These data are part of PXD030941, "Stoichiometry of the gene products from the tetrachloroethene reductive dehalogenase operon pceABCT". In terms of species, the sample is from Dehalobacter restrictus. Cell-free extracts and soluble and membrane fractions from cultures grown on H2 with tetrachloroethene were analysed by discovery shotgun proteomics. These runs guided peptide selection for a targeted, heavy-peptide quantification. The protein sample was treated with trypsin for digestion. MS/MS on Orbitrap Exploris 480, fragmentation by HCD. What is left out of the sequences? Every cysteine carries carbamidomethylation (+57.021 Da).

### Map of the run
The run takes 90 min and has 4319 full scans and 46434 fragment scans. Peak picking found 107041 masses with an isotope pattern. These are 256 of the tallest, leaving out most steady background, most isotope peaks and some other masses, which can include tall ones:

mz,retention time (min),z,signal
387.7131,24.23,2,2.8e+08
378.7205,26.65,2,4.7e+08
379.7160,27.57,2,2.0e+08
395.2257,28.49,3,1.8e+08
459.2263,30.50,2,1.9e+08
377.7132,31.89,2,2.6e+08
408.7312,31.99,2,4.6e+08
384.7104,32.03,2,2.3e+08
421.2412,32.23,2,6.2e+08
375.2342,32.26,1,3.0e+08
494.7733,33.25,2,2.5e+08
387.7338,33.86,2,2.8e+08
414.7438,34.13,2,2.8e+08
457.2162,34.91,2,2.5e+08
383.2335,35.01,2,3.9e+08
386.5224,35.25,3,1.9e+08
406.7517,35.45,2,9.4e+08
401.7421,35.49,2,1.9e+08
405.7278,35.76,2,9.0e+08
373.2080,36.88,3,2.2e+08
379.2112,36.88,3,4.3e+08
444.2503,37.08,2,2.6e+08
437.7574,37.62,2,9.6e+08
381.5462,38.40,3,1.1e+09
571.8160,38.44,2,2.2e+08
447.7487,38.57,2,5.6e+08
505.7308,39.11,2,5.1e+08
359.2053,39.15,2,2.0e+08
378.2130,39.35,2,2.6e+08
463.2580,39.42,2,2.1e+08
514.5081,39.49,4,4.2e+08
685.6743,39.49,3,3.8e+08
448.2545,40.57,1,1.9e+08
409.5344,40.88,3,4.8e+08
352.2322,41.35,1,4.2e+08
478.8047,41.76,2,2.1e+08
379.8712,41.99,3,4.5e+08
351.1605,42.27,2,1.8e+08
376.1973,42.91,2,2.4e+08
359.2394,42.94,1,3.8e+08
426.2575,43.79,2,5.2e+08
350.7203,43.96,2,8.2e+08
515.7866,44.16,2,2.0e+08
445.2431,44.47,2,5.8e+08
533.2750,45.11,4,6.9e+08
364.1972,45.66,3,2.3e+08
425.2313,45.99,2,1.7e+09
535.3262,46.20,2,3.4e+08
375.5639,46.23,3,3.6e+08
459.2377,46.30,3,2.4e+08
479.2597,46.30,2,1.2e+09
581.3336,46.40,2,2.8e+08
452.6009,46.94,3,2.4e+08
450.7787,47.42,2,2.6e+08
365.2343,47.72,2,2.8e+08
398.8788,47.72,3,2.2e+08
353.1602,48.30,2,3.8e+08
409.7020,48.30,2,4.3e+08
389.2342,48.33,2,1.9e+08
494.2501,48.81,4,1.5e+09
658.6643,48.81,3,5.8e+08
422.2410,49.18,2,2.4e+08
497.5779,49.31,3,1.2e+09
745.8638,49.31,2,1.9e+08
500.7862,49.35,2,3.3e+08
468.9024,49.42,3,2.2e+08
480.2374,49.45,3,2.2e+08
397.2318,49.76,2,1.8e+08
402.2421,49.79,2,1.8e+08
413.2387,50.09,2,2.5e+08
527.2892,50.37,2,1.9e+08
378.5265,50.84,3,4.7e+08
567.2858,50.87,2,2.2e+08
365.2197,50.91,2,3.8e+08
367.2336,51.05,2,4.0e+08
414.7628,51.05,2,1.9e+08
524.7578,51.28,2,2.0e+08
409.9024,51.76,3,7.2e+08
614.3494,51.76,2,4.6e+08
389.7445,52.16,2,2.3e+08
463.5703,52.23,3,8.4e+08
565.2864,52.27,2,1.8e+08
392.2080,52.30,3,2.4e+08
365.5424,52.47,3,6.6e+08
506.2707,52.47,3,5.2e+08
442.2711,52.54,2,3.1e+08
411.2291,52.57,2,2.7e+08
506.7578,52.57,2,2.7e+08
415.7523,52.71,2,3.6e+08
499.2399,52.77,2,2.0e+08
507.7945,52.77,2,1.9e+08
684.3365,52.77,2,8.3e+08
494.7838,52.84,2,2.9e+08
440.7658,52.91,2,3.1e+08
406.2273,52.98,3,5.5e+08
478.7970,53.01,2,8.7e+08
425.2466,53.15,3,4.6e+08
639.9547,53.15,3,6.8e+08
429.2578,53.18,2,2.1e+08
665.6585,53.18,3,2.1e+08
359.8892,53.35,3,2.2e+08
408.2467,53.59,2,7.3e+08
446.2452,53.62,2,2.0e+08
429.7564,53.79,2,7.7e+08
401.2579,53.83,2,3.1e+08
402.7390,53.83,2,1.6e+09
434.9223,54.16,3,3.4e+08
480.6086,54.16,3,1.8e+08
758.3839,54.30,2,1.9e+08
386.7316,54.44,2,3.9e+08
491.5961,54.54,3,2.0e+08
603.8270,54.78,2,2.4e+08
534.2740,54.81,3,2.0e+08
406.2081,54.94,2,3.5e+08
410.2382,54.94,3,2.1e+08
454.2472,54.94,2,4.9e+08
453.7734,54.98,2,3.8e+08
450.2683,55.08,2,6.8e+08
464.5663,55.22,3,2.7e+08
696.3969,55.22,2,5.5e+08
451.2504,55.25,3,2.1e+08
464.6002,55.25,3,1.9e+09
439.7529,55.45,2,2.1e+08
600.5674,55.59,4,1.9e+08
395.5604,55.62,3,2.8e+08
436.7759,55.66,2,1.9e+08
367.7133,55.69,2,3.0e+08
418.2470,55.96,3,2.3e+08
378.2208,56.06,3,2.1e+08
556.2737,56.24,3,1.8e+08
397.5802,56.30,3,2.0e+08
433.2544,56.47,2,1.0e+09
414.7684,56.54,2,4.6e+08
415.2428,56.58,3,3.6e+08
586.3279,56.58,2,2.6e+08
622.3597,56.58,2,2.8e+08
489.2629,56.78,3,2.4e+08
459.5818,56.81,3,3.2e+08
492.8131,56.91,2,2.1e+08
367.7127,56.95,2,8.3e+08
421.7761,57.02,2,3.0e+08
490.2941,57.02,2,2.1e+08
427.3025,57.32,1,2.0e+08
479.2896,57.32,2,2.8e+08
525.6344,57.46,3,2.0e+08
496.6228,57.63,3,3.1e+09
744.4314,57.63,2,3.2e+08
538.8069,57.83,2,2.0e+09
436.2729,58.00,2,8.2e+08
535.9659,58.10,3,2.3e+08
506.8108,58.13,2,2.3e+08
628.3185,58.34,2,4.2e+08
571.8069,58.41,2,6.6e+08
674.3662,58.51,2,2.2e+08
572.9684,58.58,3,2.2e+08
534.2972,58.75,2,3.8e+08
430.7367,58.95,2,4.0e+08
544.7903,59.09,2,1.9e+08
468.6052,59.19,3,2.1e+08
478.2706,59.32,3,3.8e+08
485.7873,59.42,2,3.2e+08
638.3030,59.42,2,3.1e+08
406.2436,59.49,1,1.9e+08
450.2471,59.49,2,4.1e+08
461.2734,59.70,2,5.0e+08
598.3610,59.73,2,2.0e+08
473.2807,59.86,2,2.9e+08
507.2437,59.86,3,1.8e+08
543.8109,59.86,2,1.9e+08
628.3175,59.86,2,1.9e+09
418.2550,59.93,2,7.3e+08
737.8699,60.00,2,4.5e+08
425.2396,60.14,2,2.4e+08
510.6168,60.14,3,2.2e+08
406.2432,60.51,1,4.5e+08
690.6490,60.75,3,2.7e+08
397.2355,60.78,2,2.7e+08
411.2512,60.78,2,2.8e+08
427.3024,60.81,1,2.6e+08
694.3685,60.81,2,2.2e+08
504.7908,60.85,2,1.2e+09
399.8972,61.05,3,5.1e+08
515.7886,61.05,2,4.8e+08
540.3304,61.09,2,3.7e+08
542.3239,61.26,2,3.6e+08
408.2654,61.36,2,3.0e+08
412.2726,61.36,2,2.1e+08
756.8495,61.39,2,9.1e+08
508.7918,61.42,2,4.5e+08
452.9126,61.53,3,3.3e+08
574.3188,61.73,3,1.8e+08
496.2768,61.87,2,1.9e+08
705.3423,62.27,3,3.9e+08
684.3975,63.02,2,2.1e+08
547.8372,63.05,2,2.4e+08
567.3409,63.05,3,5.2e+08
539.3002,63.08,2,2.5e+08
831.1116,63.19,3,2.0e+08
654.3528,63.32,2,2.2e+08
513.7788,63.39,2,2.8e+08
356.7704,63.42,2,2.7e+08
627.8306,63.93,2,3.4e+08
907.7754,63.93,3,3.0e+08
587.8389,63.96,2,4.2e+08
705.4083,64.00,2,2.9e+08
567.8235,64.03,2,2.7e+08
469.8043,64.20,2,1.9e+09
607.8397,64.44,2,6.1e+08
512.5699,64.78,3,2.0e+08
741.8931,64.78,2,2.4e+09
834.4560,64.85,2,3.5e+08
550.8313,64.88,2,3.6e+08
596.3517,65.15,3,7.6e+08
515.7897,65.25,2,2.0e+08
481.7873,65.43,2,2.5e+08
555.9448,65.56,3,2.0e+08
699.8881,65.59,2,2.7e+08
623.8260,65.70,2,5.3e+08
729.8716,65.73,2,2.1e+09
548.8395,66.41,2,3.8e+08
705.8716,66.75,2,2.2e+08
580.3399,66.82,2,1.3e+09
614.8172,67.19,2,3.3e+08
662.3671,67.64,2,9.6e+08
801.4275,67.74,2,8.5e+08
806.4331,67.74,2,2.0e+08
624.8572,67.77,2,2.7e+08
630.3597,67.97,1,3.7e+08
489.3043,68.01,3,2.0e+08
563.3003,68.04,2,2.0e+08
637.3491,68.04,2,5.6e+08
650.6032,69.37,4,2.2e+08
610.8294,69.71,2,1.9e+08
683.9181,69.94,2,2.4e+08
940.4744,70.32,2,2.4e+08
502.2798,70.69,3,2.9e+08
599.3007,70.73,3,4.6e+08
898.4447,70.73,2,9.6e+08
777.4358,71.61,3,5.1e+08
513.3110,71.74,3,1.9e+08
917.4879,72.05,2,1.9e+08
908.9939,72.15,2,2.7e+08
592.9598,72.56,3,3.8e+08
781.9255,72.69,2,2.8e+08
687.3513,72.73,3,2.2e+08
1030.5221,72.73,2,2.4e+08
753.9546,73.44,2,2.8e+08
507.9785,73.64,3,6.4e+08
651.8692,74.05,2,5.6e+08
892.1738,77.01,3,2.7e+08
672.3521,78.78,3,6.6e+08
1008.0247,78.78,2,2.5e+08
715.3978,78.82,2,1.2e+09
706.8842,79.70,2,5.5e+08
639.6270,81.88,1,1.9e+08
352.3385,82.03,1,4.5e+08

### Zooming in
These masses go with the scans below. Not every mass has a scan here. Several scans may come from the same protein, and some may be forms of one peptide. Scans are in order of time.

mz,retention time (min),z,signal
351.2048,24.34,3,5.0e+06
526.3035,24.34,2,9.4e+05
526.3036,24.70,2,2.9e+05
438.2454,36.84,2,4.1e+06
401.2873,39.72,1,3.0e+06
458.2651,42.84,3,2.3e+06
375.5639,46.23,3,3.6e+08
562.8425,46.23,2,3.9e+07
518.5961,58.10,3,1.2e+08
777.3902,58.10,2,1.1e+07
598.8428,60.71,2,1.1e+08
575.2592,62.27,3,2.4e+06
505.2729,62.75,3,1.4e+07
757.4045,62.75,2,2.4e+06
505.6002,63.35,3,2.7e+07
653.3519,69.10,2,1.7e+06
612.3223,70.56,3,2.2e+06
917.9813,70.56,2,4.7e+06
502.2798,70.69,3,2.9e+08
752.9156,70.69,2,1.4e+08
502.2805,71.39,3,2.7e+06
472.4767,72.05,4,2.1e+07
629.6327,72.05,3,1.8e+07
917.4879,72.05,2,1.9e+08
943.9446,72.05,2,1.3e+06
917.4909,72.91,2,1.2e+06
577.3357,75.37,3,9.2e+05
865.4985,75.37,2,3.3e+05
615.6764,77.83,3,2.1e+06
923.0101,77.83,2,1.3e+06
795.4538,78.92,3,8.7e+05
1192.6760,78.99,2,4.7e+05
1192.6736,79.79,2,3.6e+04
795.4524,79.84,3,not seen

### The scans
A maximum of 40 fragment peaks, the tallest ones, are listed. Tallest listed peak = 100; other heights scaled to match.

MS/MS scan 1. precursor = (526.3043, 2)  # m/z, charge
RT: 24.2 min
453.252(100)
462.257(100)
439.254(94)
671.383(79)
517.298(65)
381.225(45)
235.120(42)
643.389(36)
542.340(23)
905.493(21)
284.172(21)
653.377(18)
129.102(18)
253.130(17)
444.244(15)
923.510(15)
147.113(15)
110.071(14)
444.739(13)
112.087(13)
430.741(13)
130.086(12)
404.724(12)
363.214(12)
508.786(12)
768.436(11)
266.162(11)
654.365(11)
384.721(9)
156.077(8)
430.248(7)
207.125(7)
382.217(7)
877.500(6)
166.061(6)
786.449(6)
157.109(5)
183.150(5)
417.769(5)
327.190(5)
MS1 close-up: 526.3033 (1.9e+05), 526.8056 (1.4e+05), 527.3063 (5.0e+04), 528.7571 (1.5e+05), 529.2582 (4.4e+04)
Call: RISGKEPHK 99%
Fragment annotation: 147.11 y1 | 284.17 y2 | 381.23 y3 | 542.34 b5 | 671.38 b6 | 768.44 b7 | 384.72 b7^2 | 905.49 b8 | 453.25 b8^2 | 129.10 y1-H2O | 130.09 y1-NH3 | 266.16 y2-H2O | 363.21 y3-H2O | 653.38 b6-H2O | 327.19 b6-H2O^2 | 444.24 b8-H2O^2 | 444.74 b8-NH3^2 | 643.39 a6 | 877.50 a8 | 517.30 prec-H2O^2 | 207.13 int PH-CO | 235.12 int PH | 110.07 imm H | 112.09 imm R-NH3

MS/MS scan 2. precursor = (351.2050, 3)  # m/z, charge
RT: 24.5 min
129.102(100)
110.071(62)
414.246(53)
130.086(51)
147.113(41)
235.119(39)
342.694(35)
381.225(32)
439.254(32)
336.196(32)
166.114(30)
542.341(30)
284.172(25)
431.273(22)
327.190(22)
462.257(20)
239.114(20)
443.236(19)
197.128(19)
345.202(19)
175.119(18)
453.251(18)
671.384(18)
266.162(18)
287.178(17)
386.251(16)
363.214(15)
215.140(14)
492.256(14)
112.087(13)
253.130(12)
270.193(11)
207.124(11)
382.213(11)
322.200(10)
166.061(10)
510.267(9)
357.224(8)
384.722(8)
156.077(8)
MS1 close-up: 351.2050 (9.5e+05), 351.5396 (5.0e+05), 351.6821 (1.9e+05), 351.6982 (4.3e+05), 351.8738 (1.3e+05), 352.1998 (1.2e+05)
Same neutral mass as scan 1, at another charge and at about the same time. Recurring here: that scan's b5, b6, b7^2, b8^2, y1, y2 and y3.
Call: RISGKEPHK 99%
Fragment annotation: 147.11 y1 | 284.17 y2 | 381.23 y3 | 510.27 y4 | 270.19 b2 | 357.22 b3 | 414.25 b4 | 542.34 b5 | 671.38 b6 | 336.20 b6^2 | 384.72 b7^2 | 453.25 b8^2 | 129.10 y1-H2O | 130.09 y1-NH3 | 266.16 y2-H2O | 363.21 y3-H2O | 492.26 y4-H2O | 327.19 b6-H2O^2 | 386.25 a4 | 345.20 prec-H2O^3 | 207.12 int PH-CO | 235.12 int PH | 110.07 imm H | 112.09 imm R-NH3

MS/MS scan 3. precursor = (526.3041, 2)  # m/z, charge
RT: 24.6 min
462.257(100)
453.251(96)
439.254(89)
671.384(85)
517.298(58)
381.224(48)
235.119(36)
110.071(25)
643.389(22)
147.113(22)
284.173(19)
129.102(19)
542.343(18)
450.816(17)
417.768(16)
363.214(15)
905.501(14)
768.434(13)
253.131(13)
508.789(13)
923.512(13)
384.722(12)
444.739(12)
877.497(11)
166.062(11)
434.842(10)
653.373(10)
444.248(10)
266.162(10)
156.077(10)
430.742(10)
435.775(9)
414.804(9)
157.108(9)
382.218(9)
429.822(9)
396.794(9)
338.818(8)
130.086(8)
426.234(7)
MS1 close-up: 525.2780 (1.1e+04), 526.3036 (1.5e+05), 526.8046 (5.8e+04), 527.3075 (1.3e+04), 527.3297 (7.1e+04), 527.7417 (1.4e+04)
Same precursor as scan 1 and at about the same time. Recurring here: scan 1's b6, b7, b7^2, b8, b8^2, y1, y2 and y3.
Call: RISGKEPHK 95%
Fragment annotation: 147.11 y1 | 284.17 y2 | 381.22 y3 | 542.34 b5 | 671.38 b6 | 768.43 b7 | 384.72 b7^2 | 905.50 b8 | 453.25 b8^2 | 129.10 y1-H2O | 130.09 y1-NH3 | 266.16 y2-H2O | 363.21 y3-H2O | 877.50 y8-H2O | 439.25 y8-H2O^2 | 653.37 b6-H2O | 444.25 b8-H2O^2 | 444.74 b8-NH3^2 | 643.39 a6 | 517.30 prec-H2O^2 | 235.12 int PH | 110.07 imm H

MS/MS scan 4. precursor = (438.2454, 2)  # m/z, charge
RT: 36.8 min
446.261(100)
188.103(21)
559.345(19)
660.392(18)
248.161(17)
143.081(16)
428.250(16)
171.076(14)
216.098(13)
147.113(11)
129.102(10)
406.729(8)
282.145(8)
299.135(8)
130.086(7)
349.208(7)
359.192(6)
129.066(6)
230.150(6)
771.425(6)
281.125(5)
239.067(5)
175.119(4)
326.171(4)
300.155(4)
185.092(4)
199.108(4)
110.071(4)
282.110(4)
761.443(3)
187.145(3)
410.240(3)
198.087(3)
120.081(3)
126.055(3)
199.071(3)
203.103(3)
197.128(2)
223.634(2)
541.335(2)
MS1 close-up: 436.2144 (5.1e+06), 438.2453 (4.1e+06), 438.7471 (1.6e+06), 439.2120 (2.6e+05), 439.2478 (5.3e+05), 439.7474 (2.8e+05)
Call: NTTIPTTK 99%
Fragment annotation: 147.11 y1 | 248.16 y2 | 349.21 y3 | 446.26 y4 | 223.63 y4^2 | 559.35 y5 | 660.39 y6 | 761.44 y7 | 216.10 b2 | 129.10 y1-H2O | 130.09 y1-NH3 | 230.15 y2-H2O | 428.25 y4-H2O | 541.34 y5-H2O | 198.09 b2-H2O | 199.07 b2-NH3 | 299.14 b3-H2O | 188.10 a2 | 185.09 int TT-H2O | 199.11 int PT | 203.10 int TT | 282.15 int PTT-H2O | 300.16 int PTT

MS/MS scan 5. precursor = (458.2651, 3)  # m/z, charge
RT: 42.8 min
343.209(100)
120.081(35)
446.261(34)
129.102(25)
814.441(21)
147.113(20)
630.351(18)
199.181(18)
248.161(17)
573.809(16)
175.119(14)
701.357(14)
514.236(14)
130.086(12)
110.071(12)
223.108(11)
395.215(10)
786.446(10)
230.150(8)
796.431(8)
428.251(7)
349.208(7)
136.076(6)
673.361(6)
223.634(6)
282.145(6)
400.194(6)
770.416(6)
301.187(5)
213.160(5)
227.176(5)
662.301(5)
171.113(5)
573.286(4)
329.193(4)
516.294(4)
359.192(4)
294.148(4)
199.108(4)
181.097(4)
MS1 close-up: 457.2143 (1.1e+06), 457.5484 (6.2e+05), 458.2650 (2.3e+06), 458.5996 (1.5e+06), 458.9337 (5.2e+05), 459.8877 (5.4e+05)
Relative to scan 4, the neutral mass is about 497.30 Da heavier. Shared peaks include scan 4's y1, y2, y3, y4 and y4^2.
Call: IIDRNTTIPTTK 99%
Fragment annotation: 147.11 y1 | 248.16 y2 | 349.21 y3 | 446.26 y4 | 223.63 y4^2 | 516.29 y9^2 | 573.81 y10^2 | 630.35 y11^2 | 227.18 b2 | 814.44 b7 | 129.10 y1-H2O | 130.09 y1-NH3 | 230.15 y2-H2O | 428.25 y4-H2O | 796.43 b7-H2O | 199.18 a2 | 786.45 a7

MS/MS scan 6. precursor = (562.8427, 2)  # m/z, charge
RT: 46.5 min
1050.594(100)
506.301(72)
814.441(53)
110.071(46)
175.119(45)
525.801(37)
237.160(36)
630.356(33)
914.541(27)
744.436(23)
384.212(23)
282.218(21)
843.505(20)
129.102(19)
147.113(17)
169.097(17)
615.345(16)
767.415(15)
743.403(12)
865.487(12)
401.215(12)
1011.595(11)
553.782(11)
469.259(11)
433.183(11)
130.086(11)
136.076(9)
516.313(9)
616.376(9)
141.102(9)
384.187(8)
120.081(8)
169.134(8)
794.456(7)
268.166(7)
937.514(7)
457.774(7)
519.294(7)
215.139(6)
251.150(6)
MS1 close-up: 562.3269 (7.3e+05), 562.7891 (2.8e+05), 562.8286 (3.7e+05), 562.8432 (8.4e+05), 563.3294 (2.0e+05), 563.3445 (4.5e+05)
Call: IPAVQEAIKR 99%
Fragment annotation: 175.12 y1 | 616.38 y5 | 744.44 y6 | 843.51 y7 | 914.54 y8 | 457.77 y8^2 | 1011.60 y9 | 506.30 y9^2 | 268.17 int PAV

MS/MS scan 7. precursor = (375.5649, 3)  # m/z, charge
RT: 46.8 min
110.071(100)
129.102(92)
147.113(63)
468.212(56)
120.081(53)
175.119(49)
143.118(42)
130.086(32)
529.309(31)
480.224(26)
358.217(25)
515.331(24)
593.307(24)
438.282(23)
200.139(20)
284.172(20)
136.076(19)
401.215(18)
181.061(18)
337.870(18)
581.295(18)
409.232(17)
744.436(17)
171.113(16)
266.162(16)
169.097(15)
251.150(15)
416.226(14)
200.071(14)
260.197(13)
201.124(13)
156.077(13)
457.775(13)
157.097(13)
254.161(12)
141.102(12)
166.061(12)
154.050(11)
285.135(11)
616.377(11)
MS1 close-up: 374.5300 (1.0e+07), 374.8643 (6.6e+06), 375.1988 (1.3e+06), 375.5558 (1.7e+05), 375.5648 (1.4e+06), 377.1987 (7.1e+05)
Same neutral mass as scan 6, in a different charge state and at about the same time. The peaks in common include scan 6's y1, y5, y6 and y8^2.
Call: IPAVQEAIKR 90%
Fragment annotation: 175.12 y1 | 616.38 y5 | 744.44 y6 | 457.78 y8^2 | 337.87 y9^3 | 200.14 y3-NH3^2

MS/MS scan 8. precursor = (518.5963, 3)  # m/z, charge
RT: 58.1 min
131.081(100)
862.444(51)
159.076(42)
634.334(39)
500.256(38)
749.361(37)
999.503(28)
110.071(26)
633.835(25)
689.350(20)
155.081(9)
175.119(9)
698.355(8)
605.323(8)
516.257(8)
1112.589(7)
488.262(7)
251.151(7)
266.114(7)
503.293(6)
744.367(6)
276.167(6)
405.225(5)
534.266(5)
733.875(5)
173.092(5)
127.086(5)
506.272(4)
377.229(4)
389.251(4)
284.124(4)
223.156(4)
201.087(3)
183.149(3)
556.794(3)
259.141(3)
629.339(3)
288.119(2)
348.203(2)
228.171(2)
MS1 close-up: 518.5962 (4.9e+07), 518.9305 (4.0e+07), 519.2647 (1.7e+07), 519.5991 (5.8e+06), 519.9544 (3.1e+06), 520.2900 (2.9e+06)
Call: SAEGPLHLDMNITR 99%
Fragment annotation: 175.12 y1 | 276.17 y2 | 389.25 y3 | 503.29 y4 | 634.33 y5 | 749.36 y6 | 862.44 y7 | 999.50 y8 | 500.26 y8^2 | 1112.59 y9 | 556.79 y9^2 | 605.32 y10^2 | 633.84 y11^2 | 698.36 y12^2 | 733.88 y13^2 | 159.08 b2 | 288.12 b3 | 259.14 y2-NH3 | 689.35 y12-H2O^2 | 131.08 a2 | 127.09 int GP-CO | 155.08 int GP | 173.09 int AE-CO | 201.09 int AE | 223.16 int LH-CO | 251.15 int LH | 266.11 int EGP-H2O | 284.12 int EGP | 348.20 int PLH | 405.23 int GPLH | 110.07 imm H

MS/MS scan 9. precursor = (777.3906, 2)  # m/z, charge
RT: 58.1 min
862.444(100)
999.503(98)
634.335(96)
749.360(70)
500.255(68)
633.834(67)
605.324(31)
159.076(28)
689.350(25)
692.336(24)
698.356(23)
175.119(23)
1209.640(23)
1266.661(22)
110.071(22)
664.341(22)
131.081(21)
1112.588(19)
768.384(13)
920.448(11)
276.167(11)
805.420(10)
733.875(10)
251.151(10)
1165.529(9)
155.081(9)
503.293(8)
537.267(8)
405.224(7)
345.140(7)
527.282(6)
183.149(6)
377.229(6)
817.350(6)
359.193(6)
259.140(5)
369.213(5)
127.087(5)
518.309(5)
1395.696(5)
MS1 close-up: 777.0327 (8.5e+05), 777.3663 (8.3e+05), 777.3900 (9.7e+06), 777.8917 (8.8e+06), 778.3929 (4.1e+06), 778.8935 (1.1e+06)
The same neutral mass as scan 8, at another charge and at about the same time. Shared peaks include scan 8's y7, y8, y8^2, y9, y10^2, y11^2, y12^2 and y13^2.
Call: SAEGPLHLDMNITR 99%
Fragment annotation: 175.12 y1 | 276.17 y2 | 503.29 y4 | 634.34 y5 | 749.36 y6 | 862.44 y7 | 999.50 y8 | 500.26 y8^2 | 1112.59 y9 | 1209.64 y10 | 605.32 y10^2 | 1266.66 y11 | 633.83 y11^2 | 1395.70 y12 | 698.36 y12^2 | 733.88 y13^2 | 159.08 b2 | 345.14 b4 | 692.34 b7 | 805.42 b8 | 920.45 b9 | 1165.53 b11 | 259.14 y2-NH3 | 689.35 y12-H2O^2 | 537.27 b6-H2O | 131.08 a2 | 664.34 a7 | 768.38 prec-H2O^2 | 127.09 int GP-CO | 155.08 int GP | 251.15 int LH | 405.22 int GPLH | 110.07 imm H

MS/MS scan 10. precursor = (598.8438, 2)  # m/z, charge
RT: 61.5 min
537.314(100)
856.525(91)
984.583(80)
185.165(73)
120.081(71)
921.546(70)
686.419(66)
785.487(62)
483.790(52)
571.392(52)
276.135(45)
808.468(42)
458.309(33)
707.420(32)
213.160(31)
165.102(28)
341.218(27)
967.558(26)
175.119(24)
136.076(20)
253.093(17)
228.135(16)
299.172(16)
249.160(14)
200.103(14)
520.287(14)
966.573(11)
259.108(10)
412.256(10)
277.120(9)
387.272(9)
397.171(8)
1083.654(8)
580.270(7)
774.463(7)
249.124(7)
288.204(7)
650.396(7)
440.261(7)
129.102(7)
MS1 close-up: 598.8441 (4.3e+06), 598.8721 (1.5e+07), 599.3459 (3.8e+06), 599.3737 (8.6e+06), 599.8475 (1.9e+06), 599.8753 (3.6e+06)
Call: FQLTGIPPAPR 99%
Fragment annotation: 175.12 y1 | 440.26 y4 | 537.31 y5 | 650.40 y6 | 707.42 y7 | 808.47 y8 | 921.55 y9 | 276.14 b2 | 520.29 y5-NH3 | 259.11 b2-NH3 | 120.08 imm F
Another precursor seems to contribute: IVQAVDIAVIR, charge 2, m/z 598.87; its peaks: 213.16 b2 | 288.20 y2 | 341.22 b3 | 387.27 y3 | 412.26 b4 | 458.31 y4 | 571.39 y5 | 686.42 y6 | 785.49 y7 | 856.53 y8 | 984.58 y9 | 1083.65 y10

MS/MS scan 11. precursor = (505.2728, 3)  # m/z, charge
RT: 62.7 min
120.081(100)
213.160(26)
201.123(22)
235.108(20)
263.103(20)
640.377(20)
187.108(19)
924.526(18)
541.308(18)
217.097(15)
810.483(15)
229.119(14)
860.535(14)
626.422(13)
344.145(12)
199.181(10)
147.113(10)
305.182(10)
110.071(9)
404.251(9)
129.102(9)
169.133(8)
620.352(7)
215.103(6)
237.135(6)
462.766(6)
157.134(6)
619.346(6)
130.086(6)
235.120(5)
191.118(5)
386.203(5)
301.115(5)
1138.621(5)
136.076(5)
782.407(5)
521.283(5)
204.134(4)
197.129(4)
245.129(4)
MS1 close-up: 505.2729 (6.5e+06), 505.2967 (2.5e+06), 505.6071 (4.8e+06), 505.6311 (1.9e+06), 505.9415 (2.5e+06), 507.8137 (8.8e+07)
Call: FDIDVNGIVHVSAK 99%
Fragment annotation: 147.11 y1 | 305.18 y3 | 404.25 y4 | 541.31 y5 | 640.38 y6 | 810.48 y8 | 924.53 y9 | 462.77 y9^2 | 1138.62 y11 | 263.10 b2 | 129.10 y1-H2O | 130.09 y1-NH3 | 201.12 y2-NH3 | 235.11 a2 | 187.11 int VS | 213.16 int IV | 215.10 int DV | 229.12 int DI | 237.14 int VH | 344.15 int DID | 110.07 imm H | 120.08 imm F

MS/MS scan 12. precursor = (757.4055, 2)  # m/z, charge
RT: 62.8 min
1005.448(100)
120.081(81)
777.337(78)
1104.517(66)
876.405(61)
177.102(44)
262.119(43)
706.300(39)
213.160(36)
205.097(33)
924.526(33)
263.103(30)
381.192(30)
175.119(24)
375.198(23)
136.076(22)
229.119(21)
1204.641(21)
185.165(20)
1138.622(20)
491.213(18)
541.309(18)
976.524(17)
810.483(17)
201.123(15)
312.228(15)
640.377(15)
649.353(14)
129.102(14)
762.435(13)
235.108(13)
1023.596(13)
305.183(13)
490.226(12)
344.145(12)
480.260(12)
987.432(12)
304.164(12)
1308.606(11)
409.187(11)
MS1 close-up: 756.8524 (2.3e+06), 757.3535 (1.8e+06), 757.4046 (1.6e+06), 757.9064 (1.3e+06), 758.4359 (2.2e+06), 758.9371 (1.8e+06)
The same neutral mass as scan 11, at another charge and at about the same time. Recurring here: scan 11's b2, y3, y5, y6, y8, y9 and y11.
Call: FDIDVNGIVHVSAK 99%
Fragment annotation: 305.18 y3 | 541.31 y5 | 640.38 y6 | 810.48 y8 | 924.53 y9 | 1023.60 y10 | 1138.62 y11 | 263.10 b2 | 491.21 b4 | 129.10 y1-H2O | 201.12 y2-NH3 | 235.11 a2 | 344.15 int DID | 120.08 imm F
Another precursor seems to contribute: GFGFVEVASEDAER, charge 2, m/z 756.85; its peaks: 175.12 y1 | 205.10 b2 | 262.12 b3 | 304.16 y2 | 375.20 y3 | 409.19 b4 | 490.23 y4 | 706.30 y6 | 777.34 y7 | 876.41 y8 | 1005.45 y9 | 1104.52 y10 | 1308.61 y12

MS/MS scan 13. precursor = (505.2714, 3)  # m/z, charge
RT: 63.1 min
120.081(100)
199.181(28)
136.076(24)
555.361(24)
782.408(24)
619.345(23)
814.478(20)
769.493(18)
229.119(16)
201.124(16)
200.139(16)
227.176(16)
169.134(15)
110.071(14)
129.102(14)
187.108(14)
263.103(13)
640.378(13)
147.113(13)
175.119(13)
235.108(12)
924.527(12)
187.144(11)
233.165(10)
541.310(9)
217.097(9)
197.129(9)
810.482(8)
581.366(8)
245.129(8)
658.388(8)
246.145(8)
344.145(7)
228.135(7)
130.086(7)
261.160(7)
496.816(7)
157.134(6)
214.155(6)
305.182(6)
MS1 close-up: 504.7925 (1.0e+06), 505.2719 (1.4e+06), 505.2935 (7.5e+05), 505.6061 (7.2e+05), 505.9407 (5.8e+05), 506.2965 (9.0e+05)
Same neutral mass as scan 12, at another charge and at about the same time. Recurring here: scan 12's b2, y3, y5, y6, y8 and y9.
Call: FDIDVNGIVHVSAK 99%
Fragment annotation: 147.11 y1 | 305.18 y3 | 541.31 y5 | 640.38 y6 | 810.48 y8 | 924.53 y9 | 263.10 b2 | 129.10 y1-H2O | 130.09 y1-NH3 | 200.14 y2-H2O | 201.12 y2-NH3 | 235.11 a2 | 344.15 int DID | 110.07 imm H | 120.08 imm F

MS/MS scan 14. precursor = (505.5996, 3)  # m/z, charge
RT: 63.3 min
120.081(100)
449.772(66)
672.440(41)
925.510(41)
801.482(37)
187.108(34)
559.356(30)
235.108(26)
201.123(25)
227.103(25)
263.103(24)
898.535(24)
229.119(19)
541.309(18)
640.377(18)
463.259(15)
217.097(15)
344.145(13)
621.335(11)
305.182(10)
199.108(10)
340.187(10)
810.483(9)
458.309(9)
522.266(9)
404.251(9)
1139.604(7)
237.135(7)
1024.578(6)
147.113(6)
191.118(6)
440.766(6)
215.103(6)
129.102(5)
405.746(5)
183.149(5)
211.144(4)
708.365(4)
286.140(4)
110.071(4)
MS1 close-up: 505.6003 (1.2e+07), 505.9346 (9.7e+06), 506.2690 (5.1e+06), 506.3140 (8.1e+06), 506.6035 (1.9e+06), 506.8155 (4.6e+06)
Relative to scan 11, this peptide measures about 0.98 Da heavier. The peaks in common include scan 11's b2, y1, y3, y4, y5, y6 and y8. Moved by the same mass, divided by the ion's charge: scan 11's y9 to 925.51, y9^2 to 463.26, y11 to 1139.60.
Call: FDIDVN[+0.9840]GIVHVSAK 99%
Fragment annotation: 147.11 y1 | 305.18 y3 | 404.25 y4 | 541.31 y5 | 640.38 y6 | 810.48 y8 | 405.75 y8^2 | 925.51 y9 | 463.26 y9^2 | 1024.58 y10 | 1139.60 y11 | 263.10 b2 | 129.10 y1-H2O | 201.12 y2-NH3 | 235.11 a2 | 187.11 int VS | 215.10 int DV | 229.12 int DI | 237.14 int VH | 286.14 int N[+0.9840]GI | 344.15 int DID | 110.07 imm H | 120.08 imm F

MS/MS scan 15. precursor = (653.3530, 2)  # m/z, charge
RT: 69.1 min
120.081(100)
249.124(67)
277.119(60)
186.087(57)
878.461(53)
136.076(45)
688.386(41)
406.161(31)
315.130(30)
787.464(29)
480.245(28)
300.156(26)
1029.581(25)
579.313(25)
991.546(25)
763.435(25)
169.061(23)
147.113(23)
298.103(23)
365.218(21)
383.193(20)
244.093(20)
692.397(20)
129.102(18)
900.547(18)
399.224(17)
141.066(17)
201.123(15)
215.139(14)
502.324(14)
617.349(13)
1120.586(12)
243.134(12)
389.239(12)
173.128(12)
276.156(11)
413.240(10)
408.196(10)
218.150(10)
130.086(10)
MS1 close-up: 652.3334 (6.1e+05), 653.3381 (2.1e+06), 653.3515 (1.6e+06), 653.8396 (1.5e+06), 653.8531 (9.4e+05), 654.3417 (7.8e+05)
Call: FEELVADLIEK 99%
Fragment annotation: 147.11 y1 | 276.16 y2 | 389.24 y3 | 502.32 y4 | 617.35 y5 | 688.39 y6 | 900.55 y8 | 1029.58 y9 | 277.12 b2 | 406.16 b3 | 129.10 y1-H2O | 130.09 y1-NH3 | 249.12 a2 | 215.14 int EL-CO | 243.13 int EL | 300.16 int ADL | 399.22 int LVAD | 413.24 int ELVA | 120.08 imm F
Another precursor seems to contribute: ANELDALVDFAK, charge 2, m/z 653.34; its peaks: 186.09 b2 | 218.15 y2 | 315.13 b3 | 365.22 y3 | 480.25 y4 | 579.31 y5 | 692.40 y6 | 763.44 y7 | 878.46 y8 | 991.55 y9 | 1120.59 y10

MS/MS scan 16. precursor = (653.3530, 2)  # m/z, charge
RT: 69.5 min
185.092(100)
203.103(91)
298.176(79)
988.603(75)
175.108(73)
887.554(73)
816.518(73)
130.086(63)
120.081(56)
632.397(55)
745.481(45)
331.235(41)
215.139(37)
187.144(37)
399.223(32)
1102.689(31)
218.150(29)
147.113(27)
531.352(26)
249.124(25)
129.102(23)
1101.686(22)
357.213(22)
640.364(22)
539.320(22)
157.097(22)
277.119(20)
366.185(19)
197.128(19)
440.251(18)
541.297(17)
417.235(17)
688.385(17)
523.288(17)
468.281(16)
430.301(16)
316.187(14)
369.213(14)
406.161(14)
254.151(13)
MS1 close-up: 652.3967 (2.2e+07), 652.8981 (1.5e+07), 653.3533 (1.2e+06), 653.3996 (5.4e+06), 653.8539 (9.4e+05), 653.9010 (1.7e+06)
The same precursor as scan 15 and at about the same time. Recurring here: that scan's b2, b3, y1 and y6.
Call: FEELVADLIEK 90%
Fragment annotation: 147.11 y1 | 688.39 y6 | 277.12 b2 | 406.16 b3 | 129.10 y1-H2O | 130.09 y1-NH3 | 249.12 a2 | 120.08 imm F

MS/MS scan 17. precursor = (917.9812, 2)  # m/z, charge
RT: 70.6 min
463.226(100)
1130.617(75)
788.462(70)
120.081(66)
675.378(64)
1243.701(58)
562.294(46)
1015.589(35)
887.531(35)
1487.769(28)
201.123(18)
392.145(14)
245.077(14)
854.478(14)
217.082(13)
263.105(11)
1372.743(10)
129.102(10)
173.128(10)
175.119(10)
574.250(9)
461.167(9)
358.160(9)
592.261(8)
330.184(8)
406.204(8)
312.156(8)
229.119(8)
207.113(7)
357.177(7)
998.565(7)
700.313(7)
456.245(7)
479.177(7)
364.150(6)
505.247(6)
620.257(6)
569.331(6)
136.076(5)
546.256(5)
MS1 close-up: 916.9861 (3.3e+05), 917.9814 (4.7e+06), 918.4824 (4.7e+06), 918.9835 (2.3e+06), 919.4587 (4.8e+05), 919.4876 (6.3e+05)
Call: LSFN[+0.9840]EIDQVILVGGSSR 99%
Fragment annotation: 175.12 y1 | 406.20 y4 | 562.29 y6 | 675.38 y7 | 788.46 y8 | 887.53 y9 | 1015.59 y10 | 1130.62 y11 | 1243.70 y12 | 1487.77 y14 | 201.12 b2 | 592.26 b5 | 1372.74 b12 | 998.57 y10-NH3 | 330.18 b3-H2O | 574.25 b5-H2O | 173.13 a2 | 217.08 int N[+0.9840]E-CO | 229.12 int ID | 245.08 int N[+0.9840]E | 263.11 int FN[+0.9840] | 357.18 int IDQ | 358.16 int N[+0.9840]EI | 392.15 int FN[+0.9840]E | 456.25 int IDQV | 479.18 int SFN[+0.9840]E | 120.08 imm F

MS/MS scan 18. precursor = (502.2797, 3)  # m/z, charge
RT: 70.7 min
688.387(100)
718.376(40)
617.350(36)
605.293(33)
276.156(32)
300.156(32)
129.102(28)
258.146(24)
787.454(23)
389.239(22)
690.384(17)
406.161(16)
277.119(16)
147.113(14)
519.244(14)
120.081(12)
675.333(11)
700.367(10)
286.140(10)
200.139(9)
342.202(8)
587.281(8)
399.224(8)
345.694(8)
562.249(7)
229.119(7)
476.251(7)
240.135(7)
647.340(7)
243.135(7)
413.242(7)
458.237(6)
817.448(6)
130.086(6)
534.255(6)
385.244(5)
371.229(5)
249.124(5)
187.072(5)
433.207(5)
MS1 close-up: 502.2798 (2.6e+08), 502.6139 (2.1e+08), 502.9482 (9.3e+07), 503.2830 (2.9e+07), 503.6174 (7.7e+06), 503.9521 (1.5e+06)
Relative to scan 15, this peptide measures about 199.13 Da heavier. Shared peaks include that scan's y1, y2, y3, y5 and y6. Moved by the same mass: scan 15's b2 to 476.25 (b4 here), b3 to 605.29 (b5 here).
Call: AKFEELVADLIEK 99%
Fragment annotation: 147.11 y1 | 276.16 y2 | 389.24 y3 | 617.35 y5 | 688.39 y6 | 787.45 y7 | 200.14 b2 | 476.25 b4 | 605.29 b5 | 718.38 b6 | 817.45 b7 | 129.10 y1-H2O | 130.09 y1-NH3 | 258.15 y2-H2O | 371.23 y3-H2O | 458.24 b4-H2O | 587.28 b5-H2O | 700.37 b6-H2O | 690.38 a6 | 187.07 int AD | 229.12 int DL | 243.14 int EL | 249.12 int FE-CO | 277.12 int FE | 286.14 int VAD | 300.16 int ADL | 342.20 int ELV | 399.22 int LVAD | 406.16 int FEE | 413.24 int ELVA | 519.24 int FEEL | 534.26 int KFEE | 120.08 imm F

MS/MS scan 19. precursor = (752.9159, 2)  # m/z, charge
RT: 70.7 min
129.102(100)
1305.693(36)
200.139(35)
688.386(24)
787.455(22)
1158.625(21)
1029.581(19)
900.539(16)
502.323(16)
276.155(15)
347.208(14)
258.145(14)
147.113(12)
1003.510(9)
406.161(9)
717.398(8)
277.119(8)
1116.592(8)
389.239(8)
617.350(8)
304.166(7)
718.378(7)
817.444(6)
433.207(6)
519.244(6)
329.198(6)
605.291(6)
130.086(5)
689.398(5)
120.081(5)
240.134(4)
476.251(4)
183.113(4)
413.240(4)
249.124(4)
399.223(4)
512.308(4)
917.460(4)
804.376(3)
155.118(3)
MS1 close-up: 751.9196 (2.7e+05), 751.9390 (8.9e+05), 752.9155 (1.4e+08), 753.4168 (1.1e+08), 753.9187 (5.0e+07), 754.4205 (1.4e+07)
Same neutral mass as scan 18, in a different charge state and at about the same time. Recurring here: scan 18's b6, b7, y1, y2, y3, y5, y6 and y7.
Call: AKFEELVADLIEK 99%
Fragment annotation: 147.11 y1 | 276.16 y2 | 389.24 y3 | 502.32 y4 | 617.35 y5 | 688.39 y6 | 787.46 y7 | 900.54 y8 | 1029.58 y9 | 1158.63 y10 | 1305.69 y11 | 717.40 y12^2 | 200.14 b2 | 347.21 b3 | 476.25 b4 | 605.29 b5 | 718.38 b6 | 817.44 b7 | 1003.51 b9 | 1116.59 b10 | 129.10 y1-H2O | 130.09 y1-NH3 | 258.15 y2-H2O | 183.11 b2-NH3 | 329.20 b3-H2O | 249.12 int FE-CO | 277.12 int FE | 399.22 int LVAD | 406.16 int FEE | 413.24 int ELVA | 519.24 int FEEL | 120.08 imm F

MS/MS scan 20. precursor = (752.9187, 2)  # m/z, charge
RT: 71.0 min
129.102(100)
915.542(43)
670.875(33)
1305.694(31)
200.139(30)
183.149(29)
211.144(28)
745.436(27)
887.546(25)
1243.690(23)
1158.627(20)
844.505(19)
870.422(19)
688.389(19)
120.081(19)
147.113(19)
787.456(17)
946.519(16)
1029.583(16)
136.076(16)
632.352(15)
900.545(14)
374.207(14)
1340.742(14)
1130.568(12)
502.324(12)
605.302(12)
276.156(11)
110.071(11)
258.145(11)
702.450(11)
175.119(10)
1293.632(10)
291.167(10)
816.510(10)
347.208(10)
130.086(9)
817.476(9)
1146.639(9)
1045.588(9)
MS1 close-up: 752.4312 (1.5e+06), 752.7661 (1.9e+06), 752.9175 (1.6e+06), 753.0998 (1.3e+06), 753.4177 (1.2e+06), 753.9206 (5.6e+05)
The same neutral mass as scan 18, in a different charge state and at about the same time. The peaks in common include scan 18's b2, y1, y2, y6 and y7.
Call: AKFEELVADLIEK 99%
Fragment annotation: 147.11 y1 | 276.16 y2 | 502.32 y4 | 688.39 y6 | 787.46 y7 | 900.55 y8 | 1029.58 y9 | 1158.63 y10 | 1305.69 y11 | 200.14 b2 | 347.21 b3 | 129.10 y1-H2O | 130.09 y1-NH3 | 258.15 y2-H2O | 120.08 imm F
Another precursor seems to contribute: RFQTVIVAPPTVEDTISILR, charge 3, m/z 752.43; its peaks: 175.12 y1 | 632.35 b5 | 702.45 y6 | 745.44 b6 | 817.48 y7 | 844.51 b7 | 915.54 b8 | 946.52 y8 | 1045.59 y9 | 1146.64 y10 | 1243.69 y11 | 1340.74 y12

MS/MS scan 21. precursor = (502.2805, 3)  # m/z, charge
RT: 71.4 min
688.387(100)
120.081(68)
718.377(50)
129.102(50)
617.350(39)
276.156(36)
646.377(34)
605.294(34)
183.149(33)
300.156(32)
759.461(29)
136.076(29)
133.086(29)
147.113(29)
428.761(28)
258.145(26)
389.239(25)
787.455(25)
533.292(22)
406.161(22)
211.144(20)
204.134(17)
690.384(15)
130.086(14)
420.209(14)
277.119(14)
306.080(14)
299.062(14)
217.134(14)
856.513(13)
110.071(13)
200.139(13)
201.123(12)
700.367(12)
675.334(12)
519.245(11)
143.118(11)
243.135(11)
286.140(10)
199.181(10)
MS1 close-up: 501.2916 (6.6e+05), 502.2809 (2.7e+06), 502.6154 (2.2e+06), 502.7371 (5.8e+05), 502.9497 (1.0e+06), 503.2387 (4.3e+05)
Same precursor as scan 18. Shared peaks include scan 18's b5, b6, y1, y2, y3, y5, y6 and y7.
Call: AKFEELVADLIEK 99%
Fragment annotation: 147.11 y1 | 276.16 y2 | 389.24 y3 | 617.35 y5 | 688.39 y6 | 787.46 y7 | 200.14 b2 | 605.29 b5 | 718.38 b6 | 129.10 y1-H2O | 130.09 y1-NH3 | 258.15 y2-H2O | 700.37 b6-H2O | 690.38 a6 | 243.14 int EL | 277.12 int FE | 286.14 int VAD | 300.16 int ADL | 406.16 int FEE | 519.25 int FEEL | 120.08 imm F

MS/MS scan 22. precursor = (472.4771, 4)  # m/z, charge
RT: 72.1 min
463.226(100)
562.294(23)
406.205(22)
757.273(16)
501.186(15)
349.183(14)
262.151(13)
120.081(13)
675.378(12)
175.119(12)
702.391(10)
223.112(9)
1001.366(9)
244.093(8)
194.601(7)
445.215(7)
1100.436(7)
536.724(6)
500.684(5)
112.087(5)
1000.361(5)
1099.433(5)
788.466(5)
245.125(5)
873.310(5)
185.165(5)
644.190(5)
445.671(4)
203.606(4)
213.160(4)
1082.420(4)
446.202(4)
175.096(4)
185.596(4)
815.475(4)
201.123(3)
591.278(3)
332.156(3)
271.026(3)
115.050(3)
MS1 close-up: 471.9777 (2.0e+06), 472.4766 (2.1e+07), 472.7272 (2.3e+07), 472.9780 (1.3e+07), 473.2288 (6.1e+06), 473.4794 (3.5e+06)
Relative to scan 17, this peptide measures about 51.93 Da heavier. Shared peaks include that scan's b2, y1, y4, y6, y7 and y8. Shifted by that mass: scan 17's b5 to 644.19.
Call: LSFNEIDQVILVGGSSR + an iron(III) ion in place of three protons (+52.911 Da) (site open) 90%
Fragment annotation: 175.12 y1 | 262.15 y2 | 349.18 y3 | 175.10 y3^2 | 406.21 y4 | 203.61 y4^2 | 463.23 y5 | 562.29 y6 | 675.38 y7 | 788.47 y8 | 201.12 b2 | 644.19 b5 | 757.27 b6 | 1000.36 b8 | 1099.43 b9 | 245.13 y2-NH3 | 332.16 y3-NH3 | 194.60 y4-H2O^2 | 446.20 y5-NH3 | 223.11 y5-H2O^2 | 115.05 int GG | 185.17 int VI-CO | 213.16 int VI | 244.09 int DQ | 112.09 imm R-NH3 | 120.08 imm F | 1100.44 b9+i

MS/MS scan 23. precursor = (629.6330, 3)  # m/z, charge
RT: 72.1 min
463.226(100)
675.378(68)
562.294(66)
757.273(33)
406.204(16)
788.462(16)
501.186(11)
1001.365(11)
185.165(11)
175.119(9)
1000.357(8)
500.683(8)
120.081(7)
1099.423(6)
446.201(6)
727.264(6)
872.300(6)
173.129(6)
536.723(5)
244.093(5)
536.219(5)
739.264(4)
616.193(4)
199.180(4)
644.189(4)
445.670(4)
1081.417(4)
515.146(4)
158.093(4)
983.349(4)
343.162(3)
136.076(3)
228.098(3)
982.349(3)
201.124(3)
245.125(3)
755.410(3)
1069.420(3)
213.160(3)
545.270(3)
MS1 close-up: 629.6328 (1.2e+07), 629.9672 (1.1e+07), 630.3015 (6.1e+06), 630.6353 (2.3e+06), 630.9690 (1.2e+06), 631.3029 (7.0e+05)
Same neutral mass as scan 22, in a different charge state and at about the same time. Shared peaks include scan 22's b8, b9, y1, y4, y5, y6, y7 and y8.
Call: LSFNEIDQVILVGGSSR and an iron(III) ion in place of three protons (+52.911 Da), position not fixed by the fragments 90%
Fragment annotation: 175.12 y1 | 406.20 y4 | 463.23 y5 | 562.29 y6 | 675.38 y7 | 788.46 y8 | 201.12 b2 | 644.19 b5 | 757.27 b6 | 872.30 b7 | 1000.36 b8 | 1099.42 b9 | 158.09 y1-NH3 | 245.13 y2-NH3 | 446.20 y5-NH3 | 545.27 y6-NH3 | 739.26 b6-H2O | 982.35 b8-H2O | 1081.42 b9-H2O | 173.13 a2 | 616.19 a5 | 185.17 int VI-CO | 213.16 int VI | 244.09 int DQ | 343.16 int DQV | 120.08 imm F | 983.35 b8-H2O+i

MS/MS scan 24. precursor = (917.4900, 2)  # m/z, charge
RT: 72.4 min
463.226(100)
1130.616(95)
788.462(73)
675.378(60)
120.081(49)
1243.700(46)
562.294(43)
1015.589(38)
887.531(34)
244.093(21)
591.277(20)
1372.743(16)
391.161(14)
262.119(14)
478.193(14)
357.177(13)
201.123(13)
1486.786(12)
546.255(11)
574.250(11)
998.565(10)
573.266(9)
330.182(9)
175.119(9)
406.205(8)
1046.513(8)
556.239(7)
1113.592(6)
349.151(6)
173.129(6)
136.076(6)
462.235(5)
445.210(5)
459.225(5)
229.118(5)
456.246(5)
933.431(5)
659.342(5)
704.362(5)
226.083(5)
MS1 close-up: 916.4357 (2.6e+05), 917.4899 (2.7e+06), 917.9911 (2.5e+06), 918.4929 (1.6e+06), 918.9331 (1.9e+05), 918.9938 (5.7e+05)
Compared with scan 17, the neutral mass is about 0.98 Da lighter. Recurring here: that scan's y4, y6, y7, y8, y9, y10, y11 and y12. Moved by the same mass: scan 17's b5 to 591.28, y14 to 1486.79.
Call: LSFNEIDQVILVGGSSR 99%
Fragment annotation: 175.12 y1 | 406.21 y4 | 463.23 y5 | 562.29 y6 | 675.38 y7 | 788.46 y8 | 887.53 y9 | 1015.59 y10 | 1130.62 y11 | 1243.70 y12 | 1372.74 y13 | 1486.79 y14 | 201.12 b2 | 462.24 b4 | 591.28 b5 | 704.36 b6 | 1046.51 b9 | 998.57 y10-NH3 | 1113.59 y11-NH3 | 330.18 b3-H2O | 445.21 b4-NH3 | 573.27 b5-H2O | 574.25 b5-NH3 | 173.13 a2 | 226.08 int NE-H2O | 229.12 int ID | 244.09 int NE | 262.12 int FN | 349.15 int SFN | 357.18 int NEI | 391.16 int FNE | 456.25 int IDQV | 478.19 int SFNE | 120.08 imm F

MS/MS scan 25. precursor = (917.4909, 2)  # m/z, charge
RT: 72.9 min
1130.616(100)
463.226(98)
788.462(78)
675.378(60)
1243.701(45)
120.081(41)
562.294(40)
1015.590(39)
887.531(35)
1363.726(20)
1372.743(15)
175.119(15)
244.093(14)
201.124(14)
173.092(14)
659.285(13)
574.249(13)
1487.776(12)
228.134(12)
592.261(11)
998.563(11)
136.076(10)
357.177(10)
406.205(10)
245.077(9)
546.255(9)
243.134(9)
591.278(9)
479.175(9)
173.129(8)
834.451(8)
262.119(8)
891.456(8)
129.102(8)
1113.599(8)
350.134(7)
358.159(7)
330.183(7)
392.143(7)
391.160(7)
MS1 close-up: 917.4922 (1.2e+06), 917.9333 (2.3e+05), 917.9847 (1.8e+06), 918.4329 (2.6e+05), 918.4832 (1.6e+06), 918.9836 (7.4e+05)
The same precursor as scan 24 and at about the same time. The peaks in common include scan 24's y6, y7, y8, y9, y10, y11, y12 and y13.
Call: LSFNEIDQVILVGGSSR 99%
Fragment annotation: 175.12 y1 | 406.21 y4 | 463.23 y5 | 562.29 y6 | 675.38 y7 | 788.46 y8 | 887.53 y9 | 1015.59 y10 | 1130.62 y11 | 1243.70 y12 | 1372.74 y13 | 201.12 b2 | 591.28 b5 | 998.56 y10-NH3 | 1113.60 y11-NH3 | 330.18 b3-H2O | 574.25 b5-NH3 | 173.13 a2 | 228.13 int QV | 243.13 int EI | 244.09 int NE | 262.12 int FN | 357.18 int NEI | 358.16 int EID | 391.16 int FNE | 120.08 imm F

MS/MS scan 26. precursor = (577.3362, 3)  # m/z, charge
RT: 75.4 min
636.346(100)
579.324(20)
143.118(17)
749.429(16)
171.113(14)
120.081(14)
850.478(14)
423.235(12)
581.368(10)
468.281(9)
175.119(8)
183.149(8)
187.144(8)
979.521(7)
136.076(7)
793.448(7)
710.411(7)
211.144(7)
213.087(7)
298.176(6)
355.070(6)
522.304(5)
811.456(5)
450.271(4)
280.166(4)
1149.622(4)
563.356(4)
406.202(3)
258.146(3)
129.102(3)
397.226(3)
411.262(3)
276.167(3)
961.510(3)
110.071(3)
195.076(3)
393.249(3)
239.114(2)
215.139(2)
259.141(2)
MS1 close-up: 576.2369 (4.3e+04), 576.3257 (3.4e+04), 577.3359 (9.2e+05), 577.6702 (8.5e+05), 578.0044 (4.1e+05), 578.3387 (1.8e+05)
Call: VAPLSLGIETLGGVFTR 99%
Fragment annotation: 175.12 y1 | 276.17 y2 | 423.24 y3 | 522.30 y4 | 579.32 y5 | 636.35 y6 | 749.43 y7 | 850.48 y8 | 979.52 y9 | 1149.62 y11 | 171.11 b2 | 468.28 b5 | 581.37 b6 | 259.14 y2-NH3 | 961.51 y9-H2O | 450.27 b5-H2O | 563.36 b6-H2O | 143.12 a2 | 183.15 int PL-CO | 187.14 int TL-CO | 211.14 int PL | 215.14 int TL | 258.15 int SLG | 280.17 int PLS-H2O | 298.18 int PLS | 411.26 int PLSL | 120.08 imm F

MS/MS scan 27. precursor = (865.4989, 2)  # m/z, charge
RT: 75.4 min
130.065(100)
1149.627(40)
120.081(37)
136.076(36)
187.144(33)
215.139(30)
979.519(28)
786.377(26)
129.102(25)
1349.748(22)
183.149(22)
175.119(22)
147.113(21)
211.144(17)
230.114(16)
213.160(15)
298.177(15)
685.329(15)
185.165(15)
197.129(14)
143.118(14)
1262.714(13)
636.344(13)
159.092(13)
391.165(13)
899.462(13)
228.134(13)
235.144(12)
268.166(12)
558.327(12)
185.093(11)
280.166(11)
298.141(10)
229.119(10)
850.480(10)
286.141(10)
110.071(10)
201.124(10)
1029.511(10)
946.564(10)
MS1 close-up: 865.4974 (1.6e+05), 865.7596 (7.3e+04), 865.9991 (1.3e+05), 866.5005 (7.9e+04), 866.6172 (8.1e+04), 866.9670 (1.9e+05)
Same neutral mass as scan 26, at another charge and at about the same time. The peaks in common include scan 26's y1, y6, y8, y9 and y11.
Call: VAPLSLGIETLGGVFTR 99%
Fragment annotation: 175.12 y1 | 636.34 y6 | 850.48 y8 | 979.52 y9 | 1149.63 y11 | 1262.71 y12 | 1349.75 y13 | 268.17 b3 | 143.12 a2 | 228.13 int LGG | 280.17 int PLS-H2O | 298.18 int PLS | 120.08 imm F

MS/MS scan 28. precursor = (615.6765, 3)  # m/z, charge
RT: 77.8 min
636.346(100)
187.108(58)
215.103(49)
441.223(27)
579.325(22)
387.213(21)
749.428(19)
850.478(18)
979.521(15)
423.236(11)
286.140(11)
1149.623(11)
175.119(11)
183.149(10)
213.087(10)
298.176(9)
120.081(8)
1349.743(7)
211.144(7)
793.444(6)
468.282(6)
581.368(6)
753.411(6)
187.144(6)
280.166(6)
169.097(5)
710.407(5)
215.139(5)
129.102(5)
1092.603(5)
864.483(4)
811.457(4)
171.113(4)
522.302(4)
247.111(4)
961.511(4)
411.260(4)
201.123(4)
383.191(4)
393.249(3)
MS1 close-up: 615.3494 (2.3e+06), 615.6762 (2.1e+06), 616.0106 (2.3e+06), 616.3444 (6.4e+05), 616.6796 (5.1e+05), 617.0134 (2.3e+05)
Relative to scan 26, the neutral mass is about 115.02 Da heavier. The peaks in common include scan 26's y3, y4, y5, y6, y7, y8, y9 and y11. Shifted by that mass: scan 26's b2 to 286.14 (b3 here).
Call: DVAPLSLGIETLGGVFTR 99%
Fragment annotation: 175.12 y1 | 423.24 y3 | 522.30 y4 | 579.33 y5 | 636.35 y6 | 749.43 y7 | 850.48 y8 | 979.52 y9 | 1092.60 y10 | 1149.62 y11 | 1349.74 y13 | 215.10 b2 | 286.14 b3 | 383.19 b4 | 753.41 b8 | 961.51 y9-H2O | 187.11 a2 | 169.10 int AP | 171.11 int VA | 183.15 int PL-CO | 187.14 int TL-CO | 201.12 int LS | 211.14 int PL | 215.14 int TL | 280.17 int PLS-H2O | 298.18 int PLS | 411.26 int PLSL | 468.28 int PLSLG | 581.37 int PLSLGI | 120.08 imm F

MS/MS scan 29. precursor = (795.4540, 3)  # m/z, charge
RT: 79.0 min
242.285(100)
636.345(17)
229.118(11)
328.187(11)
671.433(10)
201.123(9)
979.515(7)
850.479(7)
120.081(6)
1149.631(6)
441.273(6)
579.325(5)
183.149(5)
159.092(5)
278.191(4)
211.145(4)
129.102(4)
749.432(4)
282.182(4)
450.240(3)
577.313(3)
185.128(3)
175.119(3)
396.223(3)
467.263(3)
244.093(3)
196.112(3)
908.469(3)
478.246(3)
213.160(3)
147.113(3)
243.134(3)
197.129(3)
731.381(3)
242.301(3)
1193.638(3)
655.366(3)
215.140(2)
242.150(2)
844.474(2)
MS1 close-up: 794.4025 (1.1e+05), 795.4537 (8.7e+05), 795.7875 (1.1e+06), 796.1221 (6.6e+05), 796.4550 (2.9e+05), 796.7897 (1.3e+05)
Relative to scan 28, this peptide measures about 539.33 Da heavier. The peaks in common include scan 28's y1, y5, y6, y7, y8, y9 and y11.
Call: DIVLVDVAPLSLGIETLGGVFTR 99%
Fragment annotation: 175.12 y1 | 579.33 y5 | 636.35 y6 | 749.43 y7 | 850.48 y8 | 979.52 y9 | 1149.63 y11 | 229.12 b2 | 328.19 b3 | 441.27 b4 | 655.37 b6 | 201.12 a2 | 282.18 int APL | 120.08 imm F

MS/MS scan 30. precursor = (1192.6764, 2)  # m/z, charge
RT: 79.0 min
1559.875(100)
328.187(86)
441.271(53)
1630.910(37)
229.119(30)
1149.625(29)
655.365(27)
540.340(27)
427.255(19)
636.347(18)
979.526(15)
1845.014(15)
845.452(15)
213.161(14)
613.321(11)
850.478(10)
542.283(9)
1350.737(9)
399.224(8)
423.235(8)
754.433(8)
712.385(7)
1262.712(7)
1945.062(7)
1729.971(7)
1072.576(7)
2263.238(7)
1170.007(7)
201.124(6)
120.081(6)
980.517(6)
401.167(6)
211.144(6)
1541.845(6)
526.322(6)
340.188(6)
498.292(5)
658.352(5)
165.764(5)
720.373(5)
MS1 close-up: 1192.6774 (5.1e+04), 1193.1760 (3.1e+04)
Same neutral mass as scan 29, in a different charge state and at about the same time. The peaks in common include scan 29's b2, b3, b4, b6, y6, y8, y9 and y11.
Call: DIVLVDVAPLSLGIETLGGVFTR 99%
Fragment annotation: 423.24 y3 | 636.35 y6 | 850.48 y8 | 979.53 y9 | 1149.63 y11 | 1262.71 y12 | 1559.88 y15 | 1630.91 y16 | 1729.97 y17 | 1845.01 y18 | 229.12 b2 | 328.19 b3 | 441.27 b4 | 540.34 b5 | 655.37 b6 | 754.43 b7 | 201.12 a2 | 211.14 int PL | 213.16 int IV | 427.26 int VLVD | 120.08 imm F

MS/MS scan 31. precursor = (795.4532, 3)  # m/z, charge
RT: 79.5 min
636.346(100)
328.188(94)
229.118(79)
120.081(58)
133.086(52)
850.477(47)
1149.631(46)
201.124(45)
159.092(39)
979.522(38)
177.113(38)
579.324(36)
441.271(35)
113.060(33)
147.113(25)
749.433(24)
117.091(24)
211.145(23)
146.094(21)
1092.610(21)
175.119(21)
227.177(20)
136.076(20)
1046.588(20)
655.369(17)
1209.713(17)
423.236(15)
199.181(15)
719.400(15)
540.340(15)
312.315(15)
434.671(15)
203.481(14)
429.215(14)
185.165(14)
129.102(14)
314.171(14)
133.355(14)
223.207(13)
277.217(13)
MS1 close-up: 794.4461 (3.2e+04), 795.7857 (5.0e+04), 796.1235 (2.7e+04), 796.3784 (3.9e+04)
Same neutral mass as scan 30, at another charge and at about the same time. Recurring here: that scan's b4, b5, b6, y3, y6, y8, y9 and y11.
Call: DIVLVDVAPLSLGIETLGGVFTR 99%
Fragment annotation: 175.12 y1 | 423.24 y3 | 579.32 y5 | 636.35 y6 | 749.43 y7 | 850.48 y8 | 979.52 y9 | 1092.61 y10 | 1149.63 y11 | 229.12 b2 | 328.19 b3 | 441.27 b4 | 540.34 b5 | 655.37 b6 | 201.12 a2 | 211.15 int PL | 314.17 int VDV | 120.08 imm F

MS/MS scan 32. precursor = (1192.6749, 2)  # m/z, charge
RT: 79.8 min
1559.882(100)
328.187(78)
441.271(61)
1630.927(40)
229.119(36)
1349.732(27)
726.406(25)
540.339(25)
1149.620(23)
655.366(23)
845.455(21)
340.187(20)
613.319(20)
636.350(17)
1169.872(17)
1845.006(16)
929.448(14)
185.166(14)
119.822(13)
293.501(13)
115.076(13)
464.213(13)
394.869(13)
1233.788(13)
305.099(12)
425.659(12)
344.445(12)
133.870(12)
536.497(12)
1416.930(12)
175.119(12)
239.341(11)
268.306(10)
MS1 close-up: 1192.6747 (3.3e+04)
Same neutral mass as scan 31, in a different charge state and at about the same time. Recurring here: scan 31's b2, b3, b4, b5, b6, y1, y6 and y11.
Call: DIVLVDVAPLSLGIETLGGVFTR 99%
Fragment annotation: 175.12 y1 | 636.35 y6 | 1149.62 y11 | 1349.73 y13 | 1559.88 y15 | 1630.93 y16 | 1845.01 y18 | 229.12 b2 | 328.19 b3 | 441.27 b4 | 540.34 b5 | 655.37 b6

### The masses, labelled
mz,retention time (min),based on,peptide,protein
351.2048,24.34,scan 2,RISGKEPHK,dnaK
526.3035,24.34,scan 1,RISGKEPHK,dnaK
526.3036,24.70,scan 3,RISGKEPHK,dnaK
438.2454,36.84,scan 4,NTTIPTTK,dnaK
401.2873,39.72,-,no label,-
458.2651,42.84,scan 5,IIDRNTTIPTTK,dnaK
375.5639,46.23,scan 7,IPAVQEAIKR,dnaK
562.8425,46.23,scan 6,IPAVQEAIKR,dnaK
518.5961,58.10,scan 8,SAEGPLHLDMNITR,dnaK
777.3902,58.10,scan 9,SAEGPLHLDMNITR,dnaK
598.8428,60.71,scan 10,FQLTGIPPAPR,dnaK
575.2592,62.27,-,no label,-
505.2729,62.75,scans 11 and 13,FDIDVNGIVHVSAK,dnaK
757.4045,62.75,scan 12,FDIDVNGIVHVSAK,dnaK
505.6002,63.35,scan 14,FDIDVN[+0.9840]GIVHVSAK,dnaK
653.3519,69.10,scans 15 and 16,FEELVADLIEK,dnaK
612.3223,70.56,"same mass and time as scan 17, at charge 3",LSFN[+0.9840]EIDQVILVGGSSR,dnaK
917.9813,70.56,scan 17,LSFN[+0.9840]EIDQVILVGGSSR,dnaK
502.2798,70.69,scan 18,AKFEELVADLIEK,dnaK
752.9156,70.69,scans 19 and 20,AKFEELVADLIEK,dnaK
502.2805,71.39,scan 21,AKFEELVADLIEK,dnaK
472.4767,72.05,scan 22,LSFNEIDQVILVGGSSR with an iron(III) ion in place of three protons (+52.911 Da) (unlocalised),dnaK
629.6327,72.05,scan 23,"LSFNEIDQVILVGGSSR and an iron(III) ion in place of three protons (+52.911 Da), position not fixed by the fragments",dnaK
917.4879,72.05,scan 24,LSFNEIDQVILVGGSSR,dnaK
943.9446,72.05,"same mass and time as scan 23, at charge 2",LSFNEIDQVILVGGSSR with an iron(III) ion in place of three protons (+52.911 Da); the site is not settled,dnaK
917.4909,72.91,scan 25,LSFNEIDQVILVGGSSR,dnaK
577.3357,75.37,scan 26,VAPLSLGIETLGGVFTR,dnaK
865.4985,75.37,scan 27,VAPLSLGIETLGGVFTR,dnaK
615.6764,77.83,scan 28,DVAPLSLGIETLGGVFTR,dnaK
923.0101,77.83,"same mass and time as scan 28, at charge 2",DVAPLSLGIETLGGVFTR,dnaK
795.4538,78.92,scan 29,DIVLVDVAPLSLGIETLGGVFTR,dnaK
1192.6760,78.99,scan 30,DIVLVDVAPLSLGIETLGGVFTR,dnaK
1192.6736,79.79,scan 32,DIVLVDVAPLSLGIETLGGVFTR,dnaK
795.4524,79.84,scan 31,DIVLVDVAPLSLGIETLGGVFTR,dnaK

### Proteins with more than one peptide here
- Scans 1, 2, 3, 4, 5, 6, 7, 8, 9, 10, 11, 12, 13, 14, 15, 16, 17, 18, 19, 20, 21, 22, 23, 24, 25, 26, 27, 28, 29, 30, 31 and 32: 13 peptides of Chaperone protein DnaK (dnaK, A0A857DFR9). These scans cover residues 260-286, 300-334, 359-393, 428-438 and 447-460 of its 619 residues.